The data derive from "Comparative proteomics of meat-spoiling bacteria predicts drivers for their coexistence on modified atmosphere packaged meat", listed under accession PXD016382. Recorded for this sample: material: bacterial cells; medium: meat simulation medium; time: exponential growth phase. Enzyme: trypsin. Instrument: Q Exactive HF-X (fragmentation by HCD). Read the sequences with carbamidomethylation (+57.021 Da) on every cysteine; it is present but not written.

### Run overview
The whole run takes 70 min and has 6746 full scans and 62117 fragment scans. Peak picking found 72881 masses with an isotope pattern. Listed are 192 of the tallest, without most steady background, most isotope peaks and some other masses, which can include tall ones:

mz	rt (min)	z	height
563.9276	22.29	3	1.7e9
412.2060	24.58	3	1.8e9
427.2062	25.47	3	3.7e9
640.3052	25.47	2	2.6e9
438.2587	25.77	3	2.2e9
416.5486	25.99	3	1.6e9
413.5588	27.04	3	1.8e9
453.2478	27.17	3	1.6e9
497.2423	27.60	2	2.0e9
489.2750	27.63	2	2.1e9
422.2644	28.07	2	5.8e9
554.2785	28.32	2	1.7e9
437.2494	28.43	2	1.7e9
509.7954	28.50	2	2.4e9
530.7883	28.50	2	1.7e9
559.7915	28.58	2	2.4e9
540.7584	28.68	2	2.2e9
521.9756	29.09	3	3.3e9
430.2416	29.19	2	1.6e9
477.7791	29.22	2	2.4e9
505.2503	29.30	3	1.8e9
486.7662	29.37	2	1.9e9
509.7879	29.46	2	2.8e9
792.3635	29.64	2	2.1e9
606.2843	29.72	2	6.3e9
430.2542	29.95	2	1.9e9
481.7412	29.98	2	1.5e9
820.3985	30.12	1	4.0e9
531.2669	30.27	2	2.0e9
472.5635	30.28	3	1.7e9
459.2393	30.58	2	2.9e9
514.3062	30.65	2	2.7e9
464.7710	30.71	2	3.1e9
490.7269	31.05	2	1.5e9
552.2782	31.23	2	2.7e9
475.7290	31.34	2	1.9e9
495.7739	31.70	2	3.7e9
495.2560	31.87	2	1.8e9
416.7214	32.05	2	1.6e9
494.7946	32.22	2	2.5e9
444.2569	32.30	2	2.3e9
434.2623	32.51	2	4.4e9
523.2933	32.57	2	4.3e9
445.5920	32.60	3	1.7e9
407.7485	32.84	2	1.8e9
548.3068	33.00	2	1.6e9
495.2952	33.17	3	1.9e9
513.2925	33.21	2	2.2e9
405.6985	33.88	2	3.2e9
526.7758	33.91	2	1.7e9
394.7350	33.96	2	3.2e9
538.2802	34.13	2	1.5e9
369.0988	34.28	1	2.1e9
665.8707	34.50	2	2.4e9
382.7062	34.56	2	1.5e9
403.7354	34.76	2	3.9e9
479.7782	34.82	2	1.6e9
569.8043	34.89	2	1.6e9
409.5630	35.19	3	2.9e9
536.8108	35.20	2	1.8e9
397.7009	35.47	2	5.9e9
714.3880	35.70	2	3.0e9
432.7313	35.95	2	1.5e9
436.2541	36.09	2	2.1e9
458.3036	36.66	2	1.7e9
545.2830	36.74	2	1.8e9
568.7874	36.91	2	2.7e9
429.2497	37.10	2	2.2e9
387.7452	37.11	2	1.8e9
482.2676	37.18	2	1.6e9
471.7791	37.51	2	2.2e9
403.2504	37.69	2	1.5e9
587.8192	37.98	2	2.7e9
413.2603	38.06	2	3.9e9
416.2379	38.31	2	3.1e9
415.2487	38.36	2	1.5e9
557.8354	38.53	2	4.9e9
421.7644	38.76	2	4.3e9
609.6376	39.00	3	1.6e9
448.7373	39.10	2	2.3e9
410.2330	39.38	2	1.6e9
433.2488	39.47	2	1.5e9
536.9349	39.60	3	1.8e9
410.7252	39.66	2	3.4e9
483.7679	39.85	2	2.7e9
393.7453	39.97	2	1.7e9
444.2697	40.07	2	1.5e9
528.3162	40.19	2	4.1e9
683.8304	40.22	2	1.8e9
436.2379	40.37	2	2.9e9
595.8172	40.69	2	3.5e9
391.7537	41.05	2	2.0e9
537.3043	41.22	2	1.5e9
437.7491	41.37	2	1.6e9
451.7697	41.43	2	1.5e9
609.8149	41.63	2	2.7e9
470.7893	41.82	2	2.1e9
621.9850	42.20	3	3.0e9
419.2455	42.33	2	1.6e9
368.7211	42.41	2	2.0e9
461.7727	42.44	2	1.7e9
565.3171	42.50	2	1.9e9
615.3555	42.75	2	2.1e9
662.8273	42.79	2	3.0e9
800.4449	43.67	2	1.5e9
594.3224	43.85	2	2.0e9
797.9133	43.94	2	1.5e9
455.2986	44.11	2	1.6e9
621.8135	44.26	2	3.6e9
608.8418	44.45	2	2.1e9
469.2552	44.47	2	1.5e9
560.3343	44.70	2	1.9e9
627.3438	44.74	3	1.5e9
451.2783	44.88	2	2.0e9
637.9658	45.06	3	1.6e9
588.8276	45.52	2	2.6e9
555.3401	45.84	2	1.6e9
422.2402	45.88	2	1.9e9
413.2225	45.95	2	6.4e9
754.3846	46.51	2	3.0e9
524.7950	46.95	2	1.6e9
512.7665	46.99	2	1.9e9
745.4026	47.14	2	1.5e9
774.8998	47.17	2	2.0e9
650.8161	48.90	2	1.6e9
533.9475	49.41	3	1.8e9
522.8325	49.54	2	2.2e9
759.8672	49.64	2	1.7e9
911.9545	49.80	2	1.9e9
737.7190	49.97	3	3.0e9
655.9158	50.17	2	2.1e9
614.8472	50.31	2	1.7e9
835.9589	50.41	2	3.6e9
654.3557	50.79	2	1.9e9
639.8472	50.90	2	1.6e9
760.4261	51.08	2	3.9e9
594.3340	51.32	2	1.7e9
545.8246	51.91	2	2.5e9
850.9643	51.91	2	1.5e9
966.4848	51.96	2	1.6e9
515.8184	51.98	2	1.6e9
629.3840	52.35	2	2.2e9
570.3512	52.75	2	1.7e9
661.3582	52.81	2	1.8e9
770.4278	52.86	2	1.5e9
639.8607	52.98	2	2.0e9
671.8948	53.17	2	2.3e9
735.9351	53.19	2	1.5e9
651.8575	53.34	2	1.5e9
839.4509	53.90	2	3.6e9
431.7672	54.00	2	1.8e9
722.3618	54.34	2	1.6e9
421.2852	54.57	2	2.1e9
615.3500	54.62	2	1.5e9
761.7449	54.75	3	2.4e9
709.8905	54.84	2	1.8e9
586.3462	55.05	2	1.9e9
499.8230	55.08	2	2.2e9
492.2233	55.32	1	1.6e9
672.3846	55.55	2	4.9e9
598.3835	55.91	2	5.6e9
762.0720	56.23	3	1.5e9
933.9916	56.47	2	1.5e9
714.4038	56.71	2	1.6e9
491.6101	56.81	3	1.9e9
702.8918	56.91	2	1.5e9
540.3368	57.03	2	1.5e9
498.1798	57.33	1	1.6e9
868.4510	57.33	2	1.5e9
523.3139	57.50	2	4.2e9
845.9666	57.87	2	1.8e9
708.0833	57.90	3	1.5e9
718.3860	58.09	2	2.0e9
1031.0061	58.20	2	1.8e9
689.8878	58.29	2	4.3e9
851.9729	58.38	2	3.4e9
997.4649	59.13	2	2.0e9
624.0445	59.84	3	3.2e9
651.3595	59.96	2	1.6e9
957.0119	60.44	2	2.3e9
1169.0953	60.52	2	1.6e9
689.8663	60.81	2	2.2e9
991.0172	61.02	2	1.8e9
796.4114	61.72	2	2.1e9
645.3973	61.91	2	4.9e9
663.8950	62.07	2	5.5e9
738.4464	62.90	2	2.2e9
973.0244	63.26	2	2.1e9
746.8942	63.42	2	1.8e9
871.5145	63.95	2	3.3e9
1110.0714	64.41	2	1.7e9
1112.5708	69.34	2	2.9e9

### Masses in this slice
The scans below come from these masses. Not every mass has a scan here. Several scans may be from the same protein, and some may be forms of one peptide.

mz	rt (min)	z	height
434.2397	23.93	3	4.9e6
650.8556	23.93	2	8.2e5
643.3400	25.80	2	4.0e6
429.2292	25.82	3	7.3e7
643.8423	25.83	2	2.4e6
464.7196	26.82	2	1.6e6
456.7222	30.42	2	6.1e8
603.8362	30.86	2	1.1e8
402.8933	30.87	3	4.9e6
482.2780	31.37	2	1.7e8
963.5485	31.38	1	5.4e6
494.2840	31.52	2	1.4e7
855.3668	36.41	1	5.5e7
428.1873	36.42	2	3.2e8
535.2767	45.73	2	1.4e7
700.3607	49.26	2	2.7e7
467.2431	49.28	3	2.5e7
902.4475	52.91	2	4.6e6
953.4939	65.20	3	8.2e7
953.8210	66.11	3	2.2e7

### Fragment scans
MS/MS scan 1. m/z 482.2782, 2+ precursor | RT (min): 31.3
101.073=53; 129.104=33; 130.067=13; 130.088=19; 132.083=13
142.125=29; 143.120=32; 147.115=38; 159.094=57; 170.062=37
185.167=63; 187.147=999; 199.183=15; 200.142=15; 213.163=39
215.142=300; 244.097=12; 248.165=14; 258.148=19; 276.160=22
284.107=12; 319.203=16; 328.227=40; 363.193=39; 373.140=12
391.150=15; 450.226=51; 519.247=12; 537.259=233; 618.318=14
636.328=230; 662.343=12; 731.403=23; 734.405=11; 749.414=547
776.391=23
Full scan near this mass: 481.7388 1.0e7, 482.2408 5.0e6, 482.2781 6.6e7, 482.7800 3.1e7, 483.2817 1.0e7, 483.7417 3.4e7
Fragment matches: y1 +K at 147.115, y2 +E at 276.160, y3 +S at 363.193, y4 +S at 450.226, y5 +S at 537.259, y6 +V at 636.328, y7 +I at 749.414, b2 +TI at 215.142, b3 +I at 328.227, y1-H2O at 129.104, y1-NH3 at 130.088, y2-H2O at 258.148, y5-H2O at 519.247, y6-H2O at 618.318, y7-H2O at 731.403, a2 at 187.147, int(IV-CO) at 185.167, int(IV) at 213.163, int(SSSE) at 391.150
Suggested sequence: TIIVSSSEK - very high, 99%

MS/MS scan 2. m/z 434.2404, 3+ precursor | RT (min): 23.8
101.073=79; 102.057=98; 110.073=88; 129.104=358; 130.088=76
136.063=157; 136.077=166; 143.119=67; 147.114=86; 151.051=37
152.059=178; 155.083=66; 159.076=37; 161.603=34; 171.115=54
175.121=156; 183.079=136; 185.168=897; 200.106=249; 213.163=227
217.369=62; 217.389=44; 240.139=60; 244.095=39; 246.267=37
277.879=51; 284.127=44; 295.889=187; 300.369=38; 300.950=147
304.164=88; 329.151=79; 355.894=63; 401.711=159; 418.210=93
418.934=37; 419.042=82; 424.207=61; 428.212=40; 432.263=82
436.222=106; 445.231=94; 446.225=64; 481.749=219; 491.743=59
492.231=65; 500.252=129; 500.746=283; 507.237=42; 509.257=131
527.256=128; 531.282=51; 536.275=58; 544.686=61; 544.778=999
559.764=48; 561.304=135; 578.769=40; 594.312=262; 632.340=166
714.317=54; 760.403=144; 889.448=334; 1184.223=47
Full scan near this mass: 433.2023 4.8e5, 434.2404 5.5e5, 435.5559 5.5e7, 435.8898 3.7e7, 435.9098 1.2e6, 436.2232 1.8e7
Fragment matches: y1 +R at 175.121, y2 +E at 304.164, y3 +K at 432.263, y4 +E at 561.304, y5 +A at 632.340, y6 +Q at 760.403, y7 +E at 889.448, y7++ at 445.231, y8++ +Q at 509.257, y9++ +A at 544.778, y10++ +V at 594.312, b2 +LV at 213.163, y7-H2O++ at 436.222, y8-H2O++ at 500.252, y8-NH3++ at 500.746, a2 at 185.168, int(VA-CO) at 143.119, int(VA) at 171.115, int(AQ) at 200.106, int(AQE) at 329.151, Q immonium at 101.073, E immonium at 102.057
Suggested sequence: LVAQEQAEKER - very high, 99%

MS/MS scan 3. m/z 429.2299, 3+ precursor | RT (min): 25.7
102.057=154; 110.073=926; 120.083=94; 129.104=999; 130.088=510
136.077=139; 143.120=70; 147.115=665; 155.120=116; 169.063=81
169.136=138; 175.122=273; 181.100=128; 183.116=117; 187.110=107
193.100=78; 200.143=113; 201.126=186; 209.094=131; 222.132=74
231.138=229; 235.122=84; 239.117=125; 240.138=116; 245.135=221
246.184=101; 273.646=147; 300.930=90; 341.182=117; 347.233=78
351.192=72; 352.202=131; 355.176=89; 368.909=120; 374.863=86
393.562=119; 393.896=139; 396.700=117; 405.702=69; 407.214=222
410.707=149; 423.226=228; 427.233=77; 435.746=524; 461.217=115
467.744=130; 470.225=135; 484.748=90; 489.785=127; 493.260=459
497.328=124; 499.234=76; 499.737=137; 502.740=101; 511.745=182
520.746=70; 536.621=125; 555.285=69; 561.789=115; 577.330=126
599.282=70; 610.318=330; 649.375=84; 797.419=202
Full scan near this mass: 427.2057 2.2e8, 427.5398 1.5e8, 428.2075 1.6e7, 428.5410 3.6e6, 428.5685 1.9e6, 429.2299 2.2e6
Fragment matches: y1 +K at 147.115, y2 +V at 246.184, y3 +T at 347.233, y5 +TE at 577.330, y7 +GY at 797.419, y8++ +H at 467.744, b2 +HT at 239.117, b3 +L at 352.202, b4++ +H at 245.135, b5++ +G at 273.646, b6++ +Y at 355.176, b7++ +T at 405.702, b8++ +E at 470.225, b9++ +T at 520.746, y1-H2O at 129.104, y1-NH3 at 130.088, b7-H2O++ at 396.700, b8-H2O++ at 461.217, b9-H2O++ at 511.745, precursor-H2O+++ at 423.226, E immonium at 102.057, H immonium at 110.073, Y immonium at 136.077
Suggested sequence: HTLHGYTETVK - very high, 99%

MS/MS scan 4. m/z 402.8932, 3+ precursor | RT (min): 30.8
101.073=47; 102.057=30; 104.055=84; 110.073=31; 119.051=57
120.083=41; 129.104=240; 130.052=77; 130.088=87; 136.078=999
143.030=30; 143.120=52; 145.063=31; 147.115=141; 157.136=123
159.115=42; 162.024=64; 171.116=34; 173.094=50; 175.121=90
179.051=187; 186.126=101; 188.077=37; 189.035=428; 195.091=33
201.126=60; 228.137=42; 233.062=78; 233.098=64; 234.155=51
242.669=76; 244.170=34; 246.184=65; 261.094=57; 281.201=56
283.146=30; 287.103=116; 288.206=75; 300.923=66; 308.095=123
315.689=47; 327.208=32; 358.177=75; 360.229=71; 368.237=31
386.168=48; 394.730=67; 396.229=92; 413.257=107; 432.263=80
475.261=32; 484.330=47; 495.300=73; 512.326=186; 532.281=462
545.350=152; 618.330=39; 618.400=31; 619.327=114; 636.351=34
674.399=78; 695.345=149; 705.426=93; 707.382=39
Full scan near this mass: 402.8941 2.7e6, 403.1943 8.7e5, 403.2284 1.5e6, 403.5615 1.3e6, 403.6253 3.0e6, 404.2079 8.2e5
Fragment matches: y1 +K at 147.115, y2 +V at 246.184, y3 +N at 360.229, y4 +D at 475.261, y5 +G at 532.281, y6 +Y at 695.345, b2 +GK at 186.126, b4 +IN at 413.257, b5 +V at 512.326, y1-H2O at 129.104, y1-NH3 at 130.088, b3-H2O at 281.201, b4-NH3 at 396.229, b5-NH3 at 495.300, a5 at 484.330, int(IN) at 228.137, int(GDN) at 287.103, int(INV) at 327.208, Y immonium at 136.078
Suggested sequence: GKINVYGDNVK - very high, 99%

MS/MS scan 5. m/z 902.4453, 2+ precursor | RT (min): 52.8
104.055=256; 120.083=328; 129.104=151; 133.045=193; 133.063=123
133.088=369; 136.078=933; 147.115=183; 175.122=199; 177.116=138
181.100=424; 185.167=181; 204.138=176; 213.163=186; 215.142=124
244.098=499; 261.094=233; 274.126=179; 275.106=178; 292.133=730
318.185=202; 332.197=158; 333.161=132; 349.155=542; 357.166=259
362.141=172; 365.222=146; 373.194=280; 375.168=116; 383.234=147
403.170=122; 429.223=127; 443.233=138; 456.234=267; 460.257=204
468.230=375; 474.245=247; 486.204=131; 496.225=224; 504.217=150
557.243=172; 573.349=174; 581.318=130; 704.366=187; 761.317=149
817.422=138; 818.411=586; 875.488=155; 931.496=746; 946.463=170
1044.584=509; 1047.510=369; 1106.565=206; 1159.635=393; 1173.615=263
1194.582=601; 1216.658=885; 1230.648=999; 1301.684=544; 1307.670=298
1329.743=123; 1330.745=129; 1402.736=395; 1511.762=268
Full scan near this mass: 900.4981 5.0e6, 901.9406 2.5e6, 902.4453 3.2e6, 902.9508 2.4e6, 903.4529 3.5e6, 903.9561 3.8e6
Fragment matches: y1 +K at 147.115, y2 +G at 204.138, y3 +Q at 332.197, y4 +Q at 460.257, y5 +I at 573.349, y7 +ED at 817.422, y8 +E at 946.463, y9 +T at 1047.510, y10 +F at 1194.582, y11 +I at 1307.670, y13 +GF at 1511.762, b2 +YQ at 292.133, b3 +G at 349.155, b4 +F at 496.225, y1-H2O at 129.104, y4-NH3 at 443.233, b2-H2O at 274.126, b2-NH3 at 275.106, a4 at 468.230, int(GFI) at 318.185, int(QGF) at 333.161, F immonium at 120.083, Y immonium at 136.078
Suggested sequence: YQGFIFTEEDIQQGK at M+1 - very high, 99%

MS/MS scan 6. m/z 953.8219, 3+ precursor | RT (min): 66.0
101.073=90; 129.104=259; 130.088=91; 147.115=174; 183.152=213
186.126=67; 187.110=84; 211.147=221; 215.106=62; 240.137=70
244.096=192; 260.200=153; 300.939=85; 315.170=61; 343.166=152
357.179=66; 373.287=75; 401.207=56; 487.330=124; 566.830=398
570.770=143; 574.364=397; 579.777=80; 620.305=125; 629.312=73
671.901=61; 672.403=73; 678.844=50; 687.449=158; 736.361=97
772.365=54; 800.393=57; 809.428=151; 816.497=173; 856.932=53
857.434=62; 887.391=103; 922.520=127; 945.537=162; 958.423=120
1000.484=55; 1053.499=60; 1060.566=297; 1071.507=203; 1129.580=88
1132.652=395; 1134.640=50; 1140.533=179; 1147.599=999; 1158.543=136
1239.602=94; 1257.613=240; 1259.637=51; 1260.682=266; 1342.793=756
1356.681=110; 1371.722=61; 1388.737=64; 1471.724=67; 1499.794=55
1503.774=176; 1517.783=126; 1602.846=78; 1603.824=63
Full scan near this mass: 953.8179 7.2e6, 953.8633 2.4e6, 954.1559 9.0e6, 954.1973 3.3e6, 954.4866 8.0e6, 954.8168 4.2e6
Fragment matches: y1 +K at 147.115, y2 +L at 260.200, y3 +L at 373.287, y4 +N at 487.330, y5 +S at 574.364, y6 +I at 687.449, y7 +E at 816.497, y8 +E at 945.537, y9 +D at 1060.566, y10 +S at 1147.599, y11 +L at 1260.682, y12 +Q at 1388.737, y13 +D at 1503.774, y14 +V at 1602.846, b7 at 772.365, b8 +D at 887.391, b9 +A at 958.423, b10 +L at 1071.507, b11 +S at 1158.543, b11++ at 579.777, b12 +V at 1257.613, b12++ at 629.312, b13 +V at 1356.681, b13++ at 678.844, b14 +D at 1471.724, b14++ at 736.361, b15++ +Q at 800.393, b16++ +L at 856.932, y1-H2O at 129.104, y1-NH3 at 130.088, y10-H2O at 1129.580, y12-NH3 at 1371.722, b2-H2O at 240.137, b10-H2O at 1053.499, b11-H2O at 1140.533, b11-H2O++ at 570.770, b12-H2O at 1239.602, b12-H2O++ at 620.305, int(SV) at 187.110, int(VD) at 215.106, int(DQ) at 244.096, int(ISN) at 315.170, int(VDQ) at 343.166, int(DQL) at 357.179, int(SVVD) at 401.207, Q immonium at 101.073, b16++ isotope at 857.434
Suggested sequence: EKLN[Deamidated]GNDDALSVVDQLSDEEISNLLK - moderate, 80%; alternatively EKLNGN[Deamidated]DDALSVVDQLSDEEISNLLK - very low, 15%
These differ only in where the modification sits.

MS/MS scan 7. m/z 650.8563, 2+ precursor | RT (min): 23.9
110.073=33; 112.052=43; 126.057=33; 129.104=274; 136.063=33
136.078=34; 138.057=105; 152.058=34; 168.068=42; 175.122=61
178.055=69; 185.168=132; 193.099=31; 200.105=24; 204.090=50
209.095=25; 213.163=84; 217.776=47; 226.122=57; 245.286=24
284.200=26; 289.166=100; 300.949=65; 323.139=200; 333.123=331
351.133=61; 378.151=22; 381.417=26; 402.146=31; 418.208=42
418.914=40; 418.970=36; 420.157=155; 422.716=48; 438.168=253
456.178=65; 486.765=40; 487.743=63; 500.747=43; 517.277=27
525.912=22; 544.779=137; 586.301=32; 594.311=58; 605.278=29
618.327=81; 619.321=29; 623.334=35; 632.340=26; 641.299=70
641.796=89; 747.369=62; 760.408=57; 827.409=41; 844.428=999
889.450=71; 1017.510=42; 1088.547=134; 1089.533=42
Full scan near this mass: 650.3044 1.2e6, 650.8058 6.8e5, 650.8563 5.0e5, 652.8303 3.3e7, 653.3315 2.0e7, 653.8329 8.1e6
The same neutral mass as scan 2, at another charge and at about the same time. The peaks in common include scan 2's b2, y1, y5, y6, y7, y9++ and y10++.
Fragment matches: y1 +R at 175.122, y5 at 632.340, y6 +Q at 760.408, y7 +E at 889.450, y8 +Q at 1017.510, y9 +A at 1088.547, y9++ at 544.779, y10++ +V at 594.311, b2 +LV at 213.163, b3 +A at 284.200, y8-NH3++ at 500.747, a2 at 185.168
Suggested sequence: LVAQEQAEKER - very high, 99%

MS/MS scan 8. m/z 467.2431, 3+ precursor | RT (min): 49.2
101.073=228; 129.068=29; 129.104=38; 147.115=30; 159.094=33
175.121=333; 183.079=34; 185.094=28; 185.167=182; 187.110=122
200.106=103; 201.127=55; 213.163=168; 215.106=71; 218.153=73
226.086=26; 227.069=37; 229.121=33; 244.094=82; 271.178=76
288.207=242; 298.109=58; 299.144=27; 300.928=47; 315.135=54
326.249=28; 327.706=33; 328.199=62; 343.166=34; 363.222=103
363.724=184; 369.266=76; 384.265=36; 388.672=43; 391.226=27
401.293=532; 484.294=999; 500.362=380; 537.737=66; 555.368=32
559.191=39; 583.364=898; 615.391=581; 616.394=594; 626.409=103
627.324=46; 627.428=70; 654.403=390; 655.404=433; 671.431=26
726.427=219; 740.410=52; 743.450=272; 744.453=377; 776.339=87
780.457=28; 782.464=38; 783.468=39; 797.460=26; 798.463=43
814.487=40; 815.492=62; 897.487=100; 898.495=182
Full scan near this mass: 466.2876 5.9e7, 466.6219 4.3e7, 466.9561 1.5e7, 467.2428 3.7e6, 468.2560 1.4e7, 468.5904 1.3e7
Fragment matches: y1 +R at 175.121, y5 at 627.324, y6 +L at 740.410, b2 +ID at 229.121, a2 at 201.127, W immonium at 159.094
Suggested sequence: IDSTGWLSHLDR - high, 90%

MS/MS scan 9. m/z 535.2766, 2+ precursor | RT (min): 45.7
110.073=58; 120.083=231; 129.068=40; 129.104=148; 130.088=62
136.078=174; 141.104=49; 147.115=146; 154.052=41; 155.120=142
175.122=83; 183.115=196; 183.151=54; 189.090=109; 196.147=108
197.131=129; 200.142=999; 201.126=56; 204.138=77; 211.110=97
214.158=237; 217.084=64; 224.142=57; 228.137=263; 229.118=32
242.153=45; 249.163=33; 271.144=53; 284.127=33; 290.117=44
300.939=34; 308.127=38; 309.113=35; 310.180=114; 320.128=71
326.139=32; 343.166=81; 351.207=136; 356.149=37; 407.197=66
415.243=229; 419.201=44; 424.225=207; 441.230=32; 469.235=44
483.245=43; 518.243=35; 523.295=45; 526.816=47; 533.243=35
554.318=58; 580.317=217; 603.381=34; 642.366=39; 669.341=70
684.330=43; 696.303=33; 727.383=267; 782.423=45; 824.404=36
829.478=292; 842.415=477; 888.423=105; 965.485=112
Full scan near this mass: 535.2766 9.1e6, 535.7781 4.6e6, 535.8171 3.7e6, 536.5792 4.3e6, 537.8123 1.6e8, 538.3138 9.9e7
Fragment matches: y1 +K at 147.115, y2 +Y at 310.180, y3 +N at 424.225, y4 +V at 523.295, y5 +G at 580.317, y6 +F at 727.383, y7 +D at 842.415, b2 +NI at 228.137, b3 +D at 343.166, y1-H2O at 129.104, y1-NH3 at 130.088, y3-NH3 at 407.197, y7-H2O at 824.404, b2-NH3 at 211.110, b3-NH3 at 326.139, a2 at 200.142, int(GVN) at 271.144, int(DFG) at 320.128, int(DFGV) at 419.201, F immonium at 120.083, Y immonium at 136.078
Suggested sequence: NIDFGVNYK - low, 50%; alternatively NLDFGVNYK - low, 50%
Leucine and isoleucine cannot be told apart here.

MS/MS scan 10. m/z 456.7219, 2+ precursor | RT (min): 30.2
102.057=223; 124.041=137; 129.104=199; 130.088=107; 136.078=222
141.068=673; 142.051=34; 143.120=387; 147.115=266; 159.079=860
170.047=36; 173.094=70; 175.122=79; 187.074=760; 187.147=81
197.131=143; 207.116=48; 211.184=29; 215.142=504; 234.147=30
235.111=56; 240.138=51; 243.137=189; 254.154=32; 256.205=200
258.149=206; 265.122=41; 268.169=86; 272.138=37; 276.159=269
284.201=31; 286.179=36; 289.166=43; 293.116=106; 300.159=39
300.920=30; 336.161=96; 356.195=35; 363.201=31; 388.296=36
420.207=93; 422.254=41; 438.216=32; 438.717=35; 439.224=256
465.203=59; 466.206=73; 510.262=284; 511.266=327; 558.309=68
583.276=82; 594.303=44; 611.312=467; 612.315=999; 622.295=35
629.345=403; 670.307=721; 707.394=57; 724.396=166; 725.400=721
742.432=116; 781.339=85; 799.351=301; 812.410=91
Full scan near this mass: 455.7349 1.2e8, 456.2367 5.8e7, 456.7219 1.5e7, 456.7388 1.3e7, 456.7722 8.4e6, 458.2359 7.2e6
Fragment matches: y1 +R at 175.122, y2 +N at 289.166, y3 +M at 420.207, y4 +Y at 583.276, y5 +S at 670.307, y6 +E at 799.351, b2 +IE at 243.137, y2-NH3 at 272.138, y6-H2O at 781.339, a2 at 215.142, E immonium at 102.057, Y immonium at 136.078
Suggested sequence: IESYMNR - very high, 99%
Probably mixed in: GEITAYEK/2 at m/z 455.74, with y1 at 147.115, b2 at 187.074, y2 at 276.159, b3 at 300.159, y3 at 439.224, y4 at 510.262, y5 at 611.312, y6 at 724.396

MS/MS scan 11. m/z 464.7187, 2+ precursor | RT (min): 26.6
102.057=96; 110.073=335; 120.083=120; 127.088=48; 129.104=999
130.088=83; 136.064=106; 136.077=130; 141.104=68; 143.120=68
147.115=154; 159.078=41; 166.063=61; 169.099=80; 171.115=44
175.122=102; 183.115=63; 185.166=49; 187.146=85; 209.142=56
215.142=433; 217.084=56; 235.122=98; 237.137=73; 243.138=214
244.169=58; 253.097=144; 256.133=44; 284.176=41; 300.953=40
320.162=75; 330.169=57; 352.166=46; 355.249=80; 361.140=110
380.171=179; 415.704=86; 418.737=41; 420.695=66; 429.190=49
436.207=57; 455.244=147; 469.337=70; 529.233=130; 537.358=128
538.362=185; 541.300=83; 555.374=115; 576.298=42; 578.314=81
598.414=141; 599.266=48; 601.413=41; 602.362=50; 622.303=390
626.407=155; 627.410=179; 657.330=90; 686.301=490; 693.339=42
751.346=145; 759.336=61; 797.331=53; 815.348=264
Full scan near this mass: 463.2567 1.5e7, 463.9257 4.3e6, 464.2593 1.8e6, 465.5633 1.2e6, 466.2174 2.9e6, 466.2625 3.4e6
Compared with scan 10, this peptide measures about 15.99 Da heavier. Shared peaks include that scan's b2 and y1. Moved by the same mass: that scan's y3 to 436.207, y4 to 599.266, y5 to 686.301, y6 to 815.348.
Fragment matches: y1 +R at 175.122, y3 +M[Oxidation]N at 436.207, y4 +Y at 599.266, y5 +S at 686.301, y6 +E at 815.348, b2 +IE at 243.138, b3 +S at 330.169, y5-CH4SO at 622.303, y6-CH4SO at 751.346, y6-H2O at 797.331, a2 at 215.142, E immonium at 102.057, Y immonium at 136.077
Suggested sequence: IESYM[Oxidation]NR - very high, 98%

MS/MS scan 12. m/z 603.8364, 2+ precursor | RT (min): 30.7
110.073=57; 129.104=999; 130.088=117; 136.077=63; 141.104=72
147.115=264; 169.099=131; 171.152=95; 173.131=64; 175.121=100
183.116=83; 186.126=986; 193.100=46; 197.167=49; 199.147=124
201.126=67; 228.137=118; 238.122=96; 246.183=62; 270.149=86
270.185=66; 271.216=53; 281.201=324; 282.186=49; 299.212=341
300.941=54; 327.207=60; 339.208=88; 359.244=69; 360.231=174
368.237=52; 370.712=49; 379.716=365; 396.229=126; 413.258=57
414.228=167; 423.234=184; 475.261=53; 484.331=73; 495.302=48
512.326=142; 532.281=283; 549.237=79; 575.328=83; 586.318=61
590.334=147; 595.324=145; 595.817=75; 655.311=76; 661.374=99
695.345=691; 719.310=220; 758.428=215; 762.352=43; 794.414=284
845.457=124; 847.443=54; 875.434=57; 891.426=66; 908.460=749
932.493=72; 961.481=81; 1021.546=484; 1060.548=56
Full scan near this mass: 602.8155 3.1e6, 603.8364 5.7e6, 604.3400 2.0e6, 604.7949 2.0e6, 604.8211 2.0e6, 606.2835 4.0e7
The same neutral mass as scan 4, in a different charge state and at about the same time. The peaks in common include that scan's b4, b5, y1, y2, y3, y4, y5 and y6.
Fragment matches: y1 +K at 147.115, y2 +V at 246.183, y3 +N at 360.231, y4 +D at 475.261, y5 +G at 532.281, y6 +Y at 695.345, y7 +V at 794.414, y8 +N at 908.460, y9 +I at 1021.546, y10++ +K at 575.328, b2 +GK at 186.126, b3 +I at 299.212, b4 +N at 413.258, b5 +V at 512.326, b8 +YGD at 847.443, b9 +N at 961.481, b10 +V at 1060.548, y1-H2O at 129.104, y1-NH3 at 130.088, y8-NH3 at 891.426, b2-NH3 at 169.099, b3-H2O at 281.201, b3-NH3 at 282.186, b4-NH3 at 396.229, b5-NH3 at 495.302, a3 at 271.216, a5 at 484.331, precursor-NH3++ at 595.324, int(IN) at 228.137, int(INV) at 327.207, Y immonium at 136.077
Suggested sequence: GKINVYGDNVK - very high, 99%

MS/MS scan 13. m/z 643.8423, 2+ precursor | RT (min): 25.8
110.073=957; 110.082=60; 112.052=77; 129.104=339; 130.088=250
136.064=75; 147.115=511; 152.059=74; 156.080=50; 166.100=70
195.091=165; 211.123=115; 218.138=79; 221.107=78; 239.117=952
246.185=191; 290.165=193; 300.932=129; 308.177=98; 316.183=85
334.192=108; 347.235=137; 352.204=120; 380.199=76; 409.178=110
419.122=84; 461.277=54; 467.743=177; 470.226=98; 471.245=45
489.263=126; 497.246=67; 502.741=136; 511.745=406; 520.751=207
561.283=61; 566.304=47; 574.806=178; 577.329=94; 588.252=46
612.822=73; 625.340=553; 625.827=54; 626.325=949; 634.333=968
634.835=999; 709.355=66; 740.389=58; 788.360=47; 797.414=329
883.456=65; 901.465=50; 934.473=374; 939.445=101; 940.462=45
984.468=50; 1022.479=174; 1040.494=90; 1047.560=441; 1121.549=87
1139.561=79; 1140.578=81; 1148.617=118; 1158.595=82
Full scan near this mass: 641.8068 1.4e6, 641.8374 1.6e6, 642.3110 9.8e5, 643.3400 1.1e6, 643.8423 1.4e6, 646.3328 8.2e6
Fragment matches: y1 +K at 147.115, y2 +V at 246.185, y3 +T at 347.235, y5 +TE at 577.329, y6 +Y at 740.389, y7 +G at 797.414, y8 +H at 934.473, y8++ at 467.743, y9 +L at 1047.560, y10 +T at 1148.617, y10++ at 574.806, b2 +HT at 239.117, b3 +L at 352.204, b4 +H at 489.263, b6 +GY at 709.355, b8 +TE at 939.445, b8++ at 470.226, b9 +T at 1040.494, b9++ at 520.751, b10 +V at 1139.561, y1-H2O at 129.104, y1-NH3 at 130.088, b2-H2O at 221.107, b3-H2O at 334.192, b9-H2O at 1022.479, b9-H2O++ at 511.745, b10-H2O at 1121.549, b10-H2O++ at 561.283, a2 at 211.123, precursor-H2O++ at 634.333, int(HG) at 195.091, int(LHG) at 308.177, int(LHGY) at 471.245, H immonium at 110.073, precursor-H2O++ isotope at 634.835
Suggested sequence: HTLHGYTETVK at M+1 - very high, 99%

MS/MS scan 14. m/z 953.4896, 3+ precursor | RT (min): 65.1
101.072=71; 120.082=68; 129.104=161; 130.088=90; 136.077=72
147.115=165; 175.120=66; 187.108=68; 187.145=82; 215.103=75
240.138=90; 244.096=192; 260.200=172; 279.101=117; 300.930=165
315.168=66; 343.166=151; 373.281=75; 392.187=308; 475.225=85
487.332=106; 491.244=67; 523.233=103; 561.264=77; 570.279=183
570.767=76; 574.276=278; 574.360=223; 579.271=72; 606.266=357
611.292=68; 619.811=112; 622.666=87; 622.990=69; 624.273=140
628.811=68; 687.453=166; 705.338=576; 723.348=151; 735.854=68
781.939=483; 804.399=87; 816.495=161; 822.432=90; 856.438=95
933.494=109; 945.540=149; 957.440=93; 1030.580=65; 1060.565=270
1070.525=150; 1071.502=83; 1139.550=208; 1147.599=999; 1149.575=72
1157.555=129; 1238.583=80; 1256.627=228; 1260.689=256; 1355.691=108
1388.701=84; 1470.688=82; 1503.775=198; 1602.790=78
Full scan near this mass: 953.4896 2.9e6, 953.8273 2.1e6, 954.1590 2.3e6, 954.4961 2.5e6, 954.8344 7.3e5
Fragment matches: y1 +K at 147.115, y2 +L at 260.200, y3 +L at 373.281, y3++ at 187.145, y4 +N at 487.332, y5 +S at 574.360, y6 +I at 687.453, y7 +E at 816.495, y8 +E at 945.540, y9 +D at 1060.565, y10 +S at 1147.599, y11 +L at 1260.689, y13 +DQ at 1503.775, b9 at 957.440, b10 +L at 1070.525, b11 +S at 1157.555, b11++ at 579.271, b12 +V at 1256.627, b12++ at 628.811, b13 +V at 1355.691, b14 +D at 1470.688, b14++ at 735.854, b16++ +QL at 856.438, y1-H2O at 129.104, y1-NH3 at 130.088, b2-H2O at 240.138, b11-H2O at 1139.550, b11-H2O++ at 570.279, b11-NH3++ at 570.767, b12-H2O++ at 619.811, int(SV) at 187.108, int(VD) at 215.103, int(DQ) at 244.096, int(ISN) at 315.168, int(VDQ) at 343.166, Q immonium at 101.072
Suggested sequence: EKLNGNDDALSVVDQLSDEEISNLLK - very high, 99%

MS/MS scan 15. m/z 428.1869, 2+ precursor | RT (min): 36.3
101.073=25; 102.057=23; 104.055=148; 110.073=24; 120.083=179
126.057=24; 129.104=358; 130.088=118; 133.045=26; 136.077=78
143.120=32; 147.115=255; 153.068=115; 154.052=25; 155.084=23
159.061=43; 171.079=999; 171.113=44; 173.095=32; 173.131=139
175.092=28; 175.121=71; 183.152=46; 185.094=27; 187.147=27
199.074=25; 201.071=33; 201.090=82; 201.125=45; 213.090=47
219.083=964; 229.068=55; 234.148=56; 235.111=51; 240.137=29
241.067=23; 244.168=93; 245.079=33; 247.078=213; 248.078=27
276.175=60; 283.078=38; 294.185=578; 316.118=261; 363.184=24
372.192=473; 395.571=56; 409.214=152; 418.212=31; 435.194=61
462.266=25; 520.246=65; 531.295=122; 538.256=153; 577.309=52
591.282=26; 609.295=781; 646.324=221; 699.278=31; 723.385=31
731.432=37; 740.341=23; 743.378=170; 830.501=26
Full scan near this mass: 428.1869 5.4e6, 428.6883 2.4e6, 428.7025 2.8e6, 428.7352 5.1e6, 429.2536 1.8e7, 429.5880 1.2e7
Fragment matches: y1 +K at 147.115, y2 +F at 294.185, y3 +D at 409.214, y4 +E at 538.256, y5 +A at 609.295, y6 +M at 740.341, b2 +DM at 247.078, y1-H2O at 129.104, y1-NH3 at 130.088, y2-H2O at 276.175, y4-H2O at 520.246, y5-H2O at 591.282, b2-H2O at 229.068, a2 at 219.083, int(AE-CO) at 173.095, int(AE) at 201.090, int(ED) at 245.079, int(AED) at 316.118, E immonium at 102.057, M immonium at 104.055, F immonium at 120.083
Suggested sequence: DMAEDFK - very high, 99%
Probably mixed in: LPDLNER/2 at m/z 428.74, with y1 at 175.121, y3 at 418.212, y4 at 531.295, y5 at 646.324, y6 at 743.378

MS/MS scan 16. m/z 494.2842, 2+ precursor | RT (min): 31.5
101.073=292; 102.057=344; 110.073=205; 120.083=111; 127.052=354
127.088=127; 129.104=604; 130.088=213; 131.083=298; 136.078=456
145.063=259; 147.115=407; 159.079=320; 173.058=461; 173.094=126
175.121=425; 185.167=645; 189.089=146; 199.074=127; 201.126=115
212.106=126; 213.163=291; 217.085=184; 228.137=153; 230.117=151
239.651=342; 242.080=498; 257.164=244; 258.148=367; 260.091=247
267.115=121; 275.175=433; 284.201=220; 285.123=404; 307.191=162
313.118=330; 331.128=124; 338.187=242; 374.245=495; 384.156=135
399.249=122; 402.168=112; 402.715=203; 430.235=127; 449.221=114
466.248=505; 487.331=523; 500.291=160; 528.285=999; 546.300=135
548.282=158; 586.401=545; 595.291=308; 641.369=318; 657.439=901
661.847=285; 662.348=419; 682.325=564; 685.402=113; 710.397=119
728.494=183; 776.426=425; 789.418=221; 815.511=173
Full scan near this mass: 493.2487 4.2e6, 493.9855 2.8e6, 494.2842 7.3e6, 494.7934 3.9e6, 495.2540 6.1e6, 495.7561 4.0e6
Fragment matches: y1 +K at 147.115, y2 +Q at 275.175, y3 +V at 374.245, y4 +I at 487.331, y5 +V at 586.401, y6 +A at 657.439, y8 +SA at 815.511, b2 +GD at 173.058, b3 +S at 260.091, b4 +A at 331.128, b5 +A at 402.168, y1-H2O at 129.104, y1-NH3 at 130.088, y2-H2O at 257.164, y2-NH3 at 258.148, y8-H2O++ at 399.249, b3-H2O at 242.080, b4-H2O at 313.118, b5-H2O at 384.156, a2 at 145.063, int(SAA-H2O) at 212.106, int(SAA) at 230.117, int(AVI) at 284.201, Q immonium at 101.073
Suggested sequence: GDSAAVIVQK - very high, 99%

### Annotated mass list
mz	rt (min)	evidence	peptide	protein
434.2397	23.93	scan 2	LVAQEQAEKER	DUF1351 domain-containing protein (A0AAW8RAS7)
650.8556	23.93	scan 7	LVAQEQAEKER	DUF1351 domain-containing protein (A0AAW8RAS7)
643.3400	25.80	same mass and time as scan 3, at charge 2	HTLHGYTETVK	Uncharacterized protein (A0A2R7ZQK5)
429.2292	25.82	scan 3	HTLHGYTETVK	Uncharacterized protein (A0A2R7ZQK5)
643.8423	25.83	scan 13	HTLHGYTETVK at M+1	Uncharacterized protein (A0A2R7ZQK5)
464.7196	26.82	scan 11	IESYM[Oxidation]NR	Uncharacterized protein (A0A2R7ZQK5)
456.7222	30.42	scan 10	IESYMNR	Uncharacterized protein (A0A2R7ZQK5)
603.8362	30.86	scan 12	GKINVYGDNVK	Uncharacterized protein (A0A2R7ZQK5)
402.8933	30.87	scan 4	GKINVYGDNVK	Uncharacterized protein (A0A2R7ZQK5)
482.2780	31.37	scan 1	TIIVSSSEK	Uncharacterized protein (A0A2R7ZQK5)
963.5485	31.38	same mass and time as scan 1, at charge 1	TIIVSSSEK	Uncharacterized protein (A0A2R7ZQK5)
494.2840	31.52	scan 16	GDSAAVIVQK	DUF1351 domain-containing protein (A0AAW8RAS7)
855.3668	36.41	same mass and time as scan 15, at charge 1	DMAEDFK	Uncharacterized protein (A0A2R7ZQK5)
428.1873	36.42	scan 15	DMAEDFK	Uncharacterized protein (A0A2R7ZQK5)
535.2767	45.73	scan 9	NIDFGVNYK (I or L uncertain)	DUF1351 domain-containing protein (A0AAW8RAS7)
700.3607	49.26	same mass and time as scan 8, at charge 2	IDSTGWLSHLDR	DUF1351 domain-containing protein (A0AAW8RAS7)
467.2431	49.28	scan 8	IDSTGWLSHLDR	DUF1351 domain-containing protein (A0AAW8RAS7)
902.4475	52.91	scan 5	YQGFIFTEEDIQQGK at M+1	DUF1351 domain-containing protein (A0AAW8RAS7)
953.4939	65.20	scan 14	EKLNGNDDALSVVDQLSDEEISNLLK	Uncharacterized protein (A0A2R7ZQK5)
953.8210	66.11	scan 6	EKLN[Deamidated]GNDDALSVVDQLSDEEISNLLK (site uncertain)	Uncharacterized protein (A0A2R7ZQK5)

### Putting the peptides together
- Scans 1, 3, 4, 6, 10, 11, 12, 13, 14 and 15: 6 peptides of Uncharacterized protein (CKN69_07430, A0A2R7ZQK5). These scans cover residues 20-28, 33-39, 48-73 and 83-111 of its 116 residues.
- Scans 2, 5, 7, 8, 9 and 16: 5 peptides of DUF1351 domain-containing protein (MX635_06125, A0AAW8RAS7). These scans cover residues 8-16, 39-53, 189-210 and 240-250 of its 257 residues.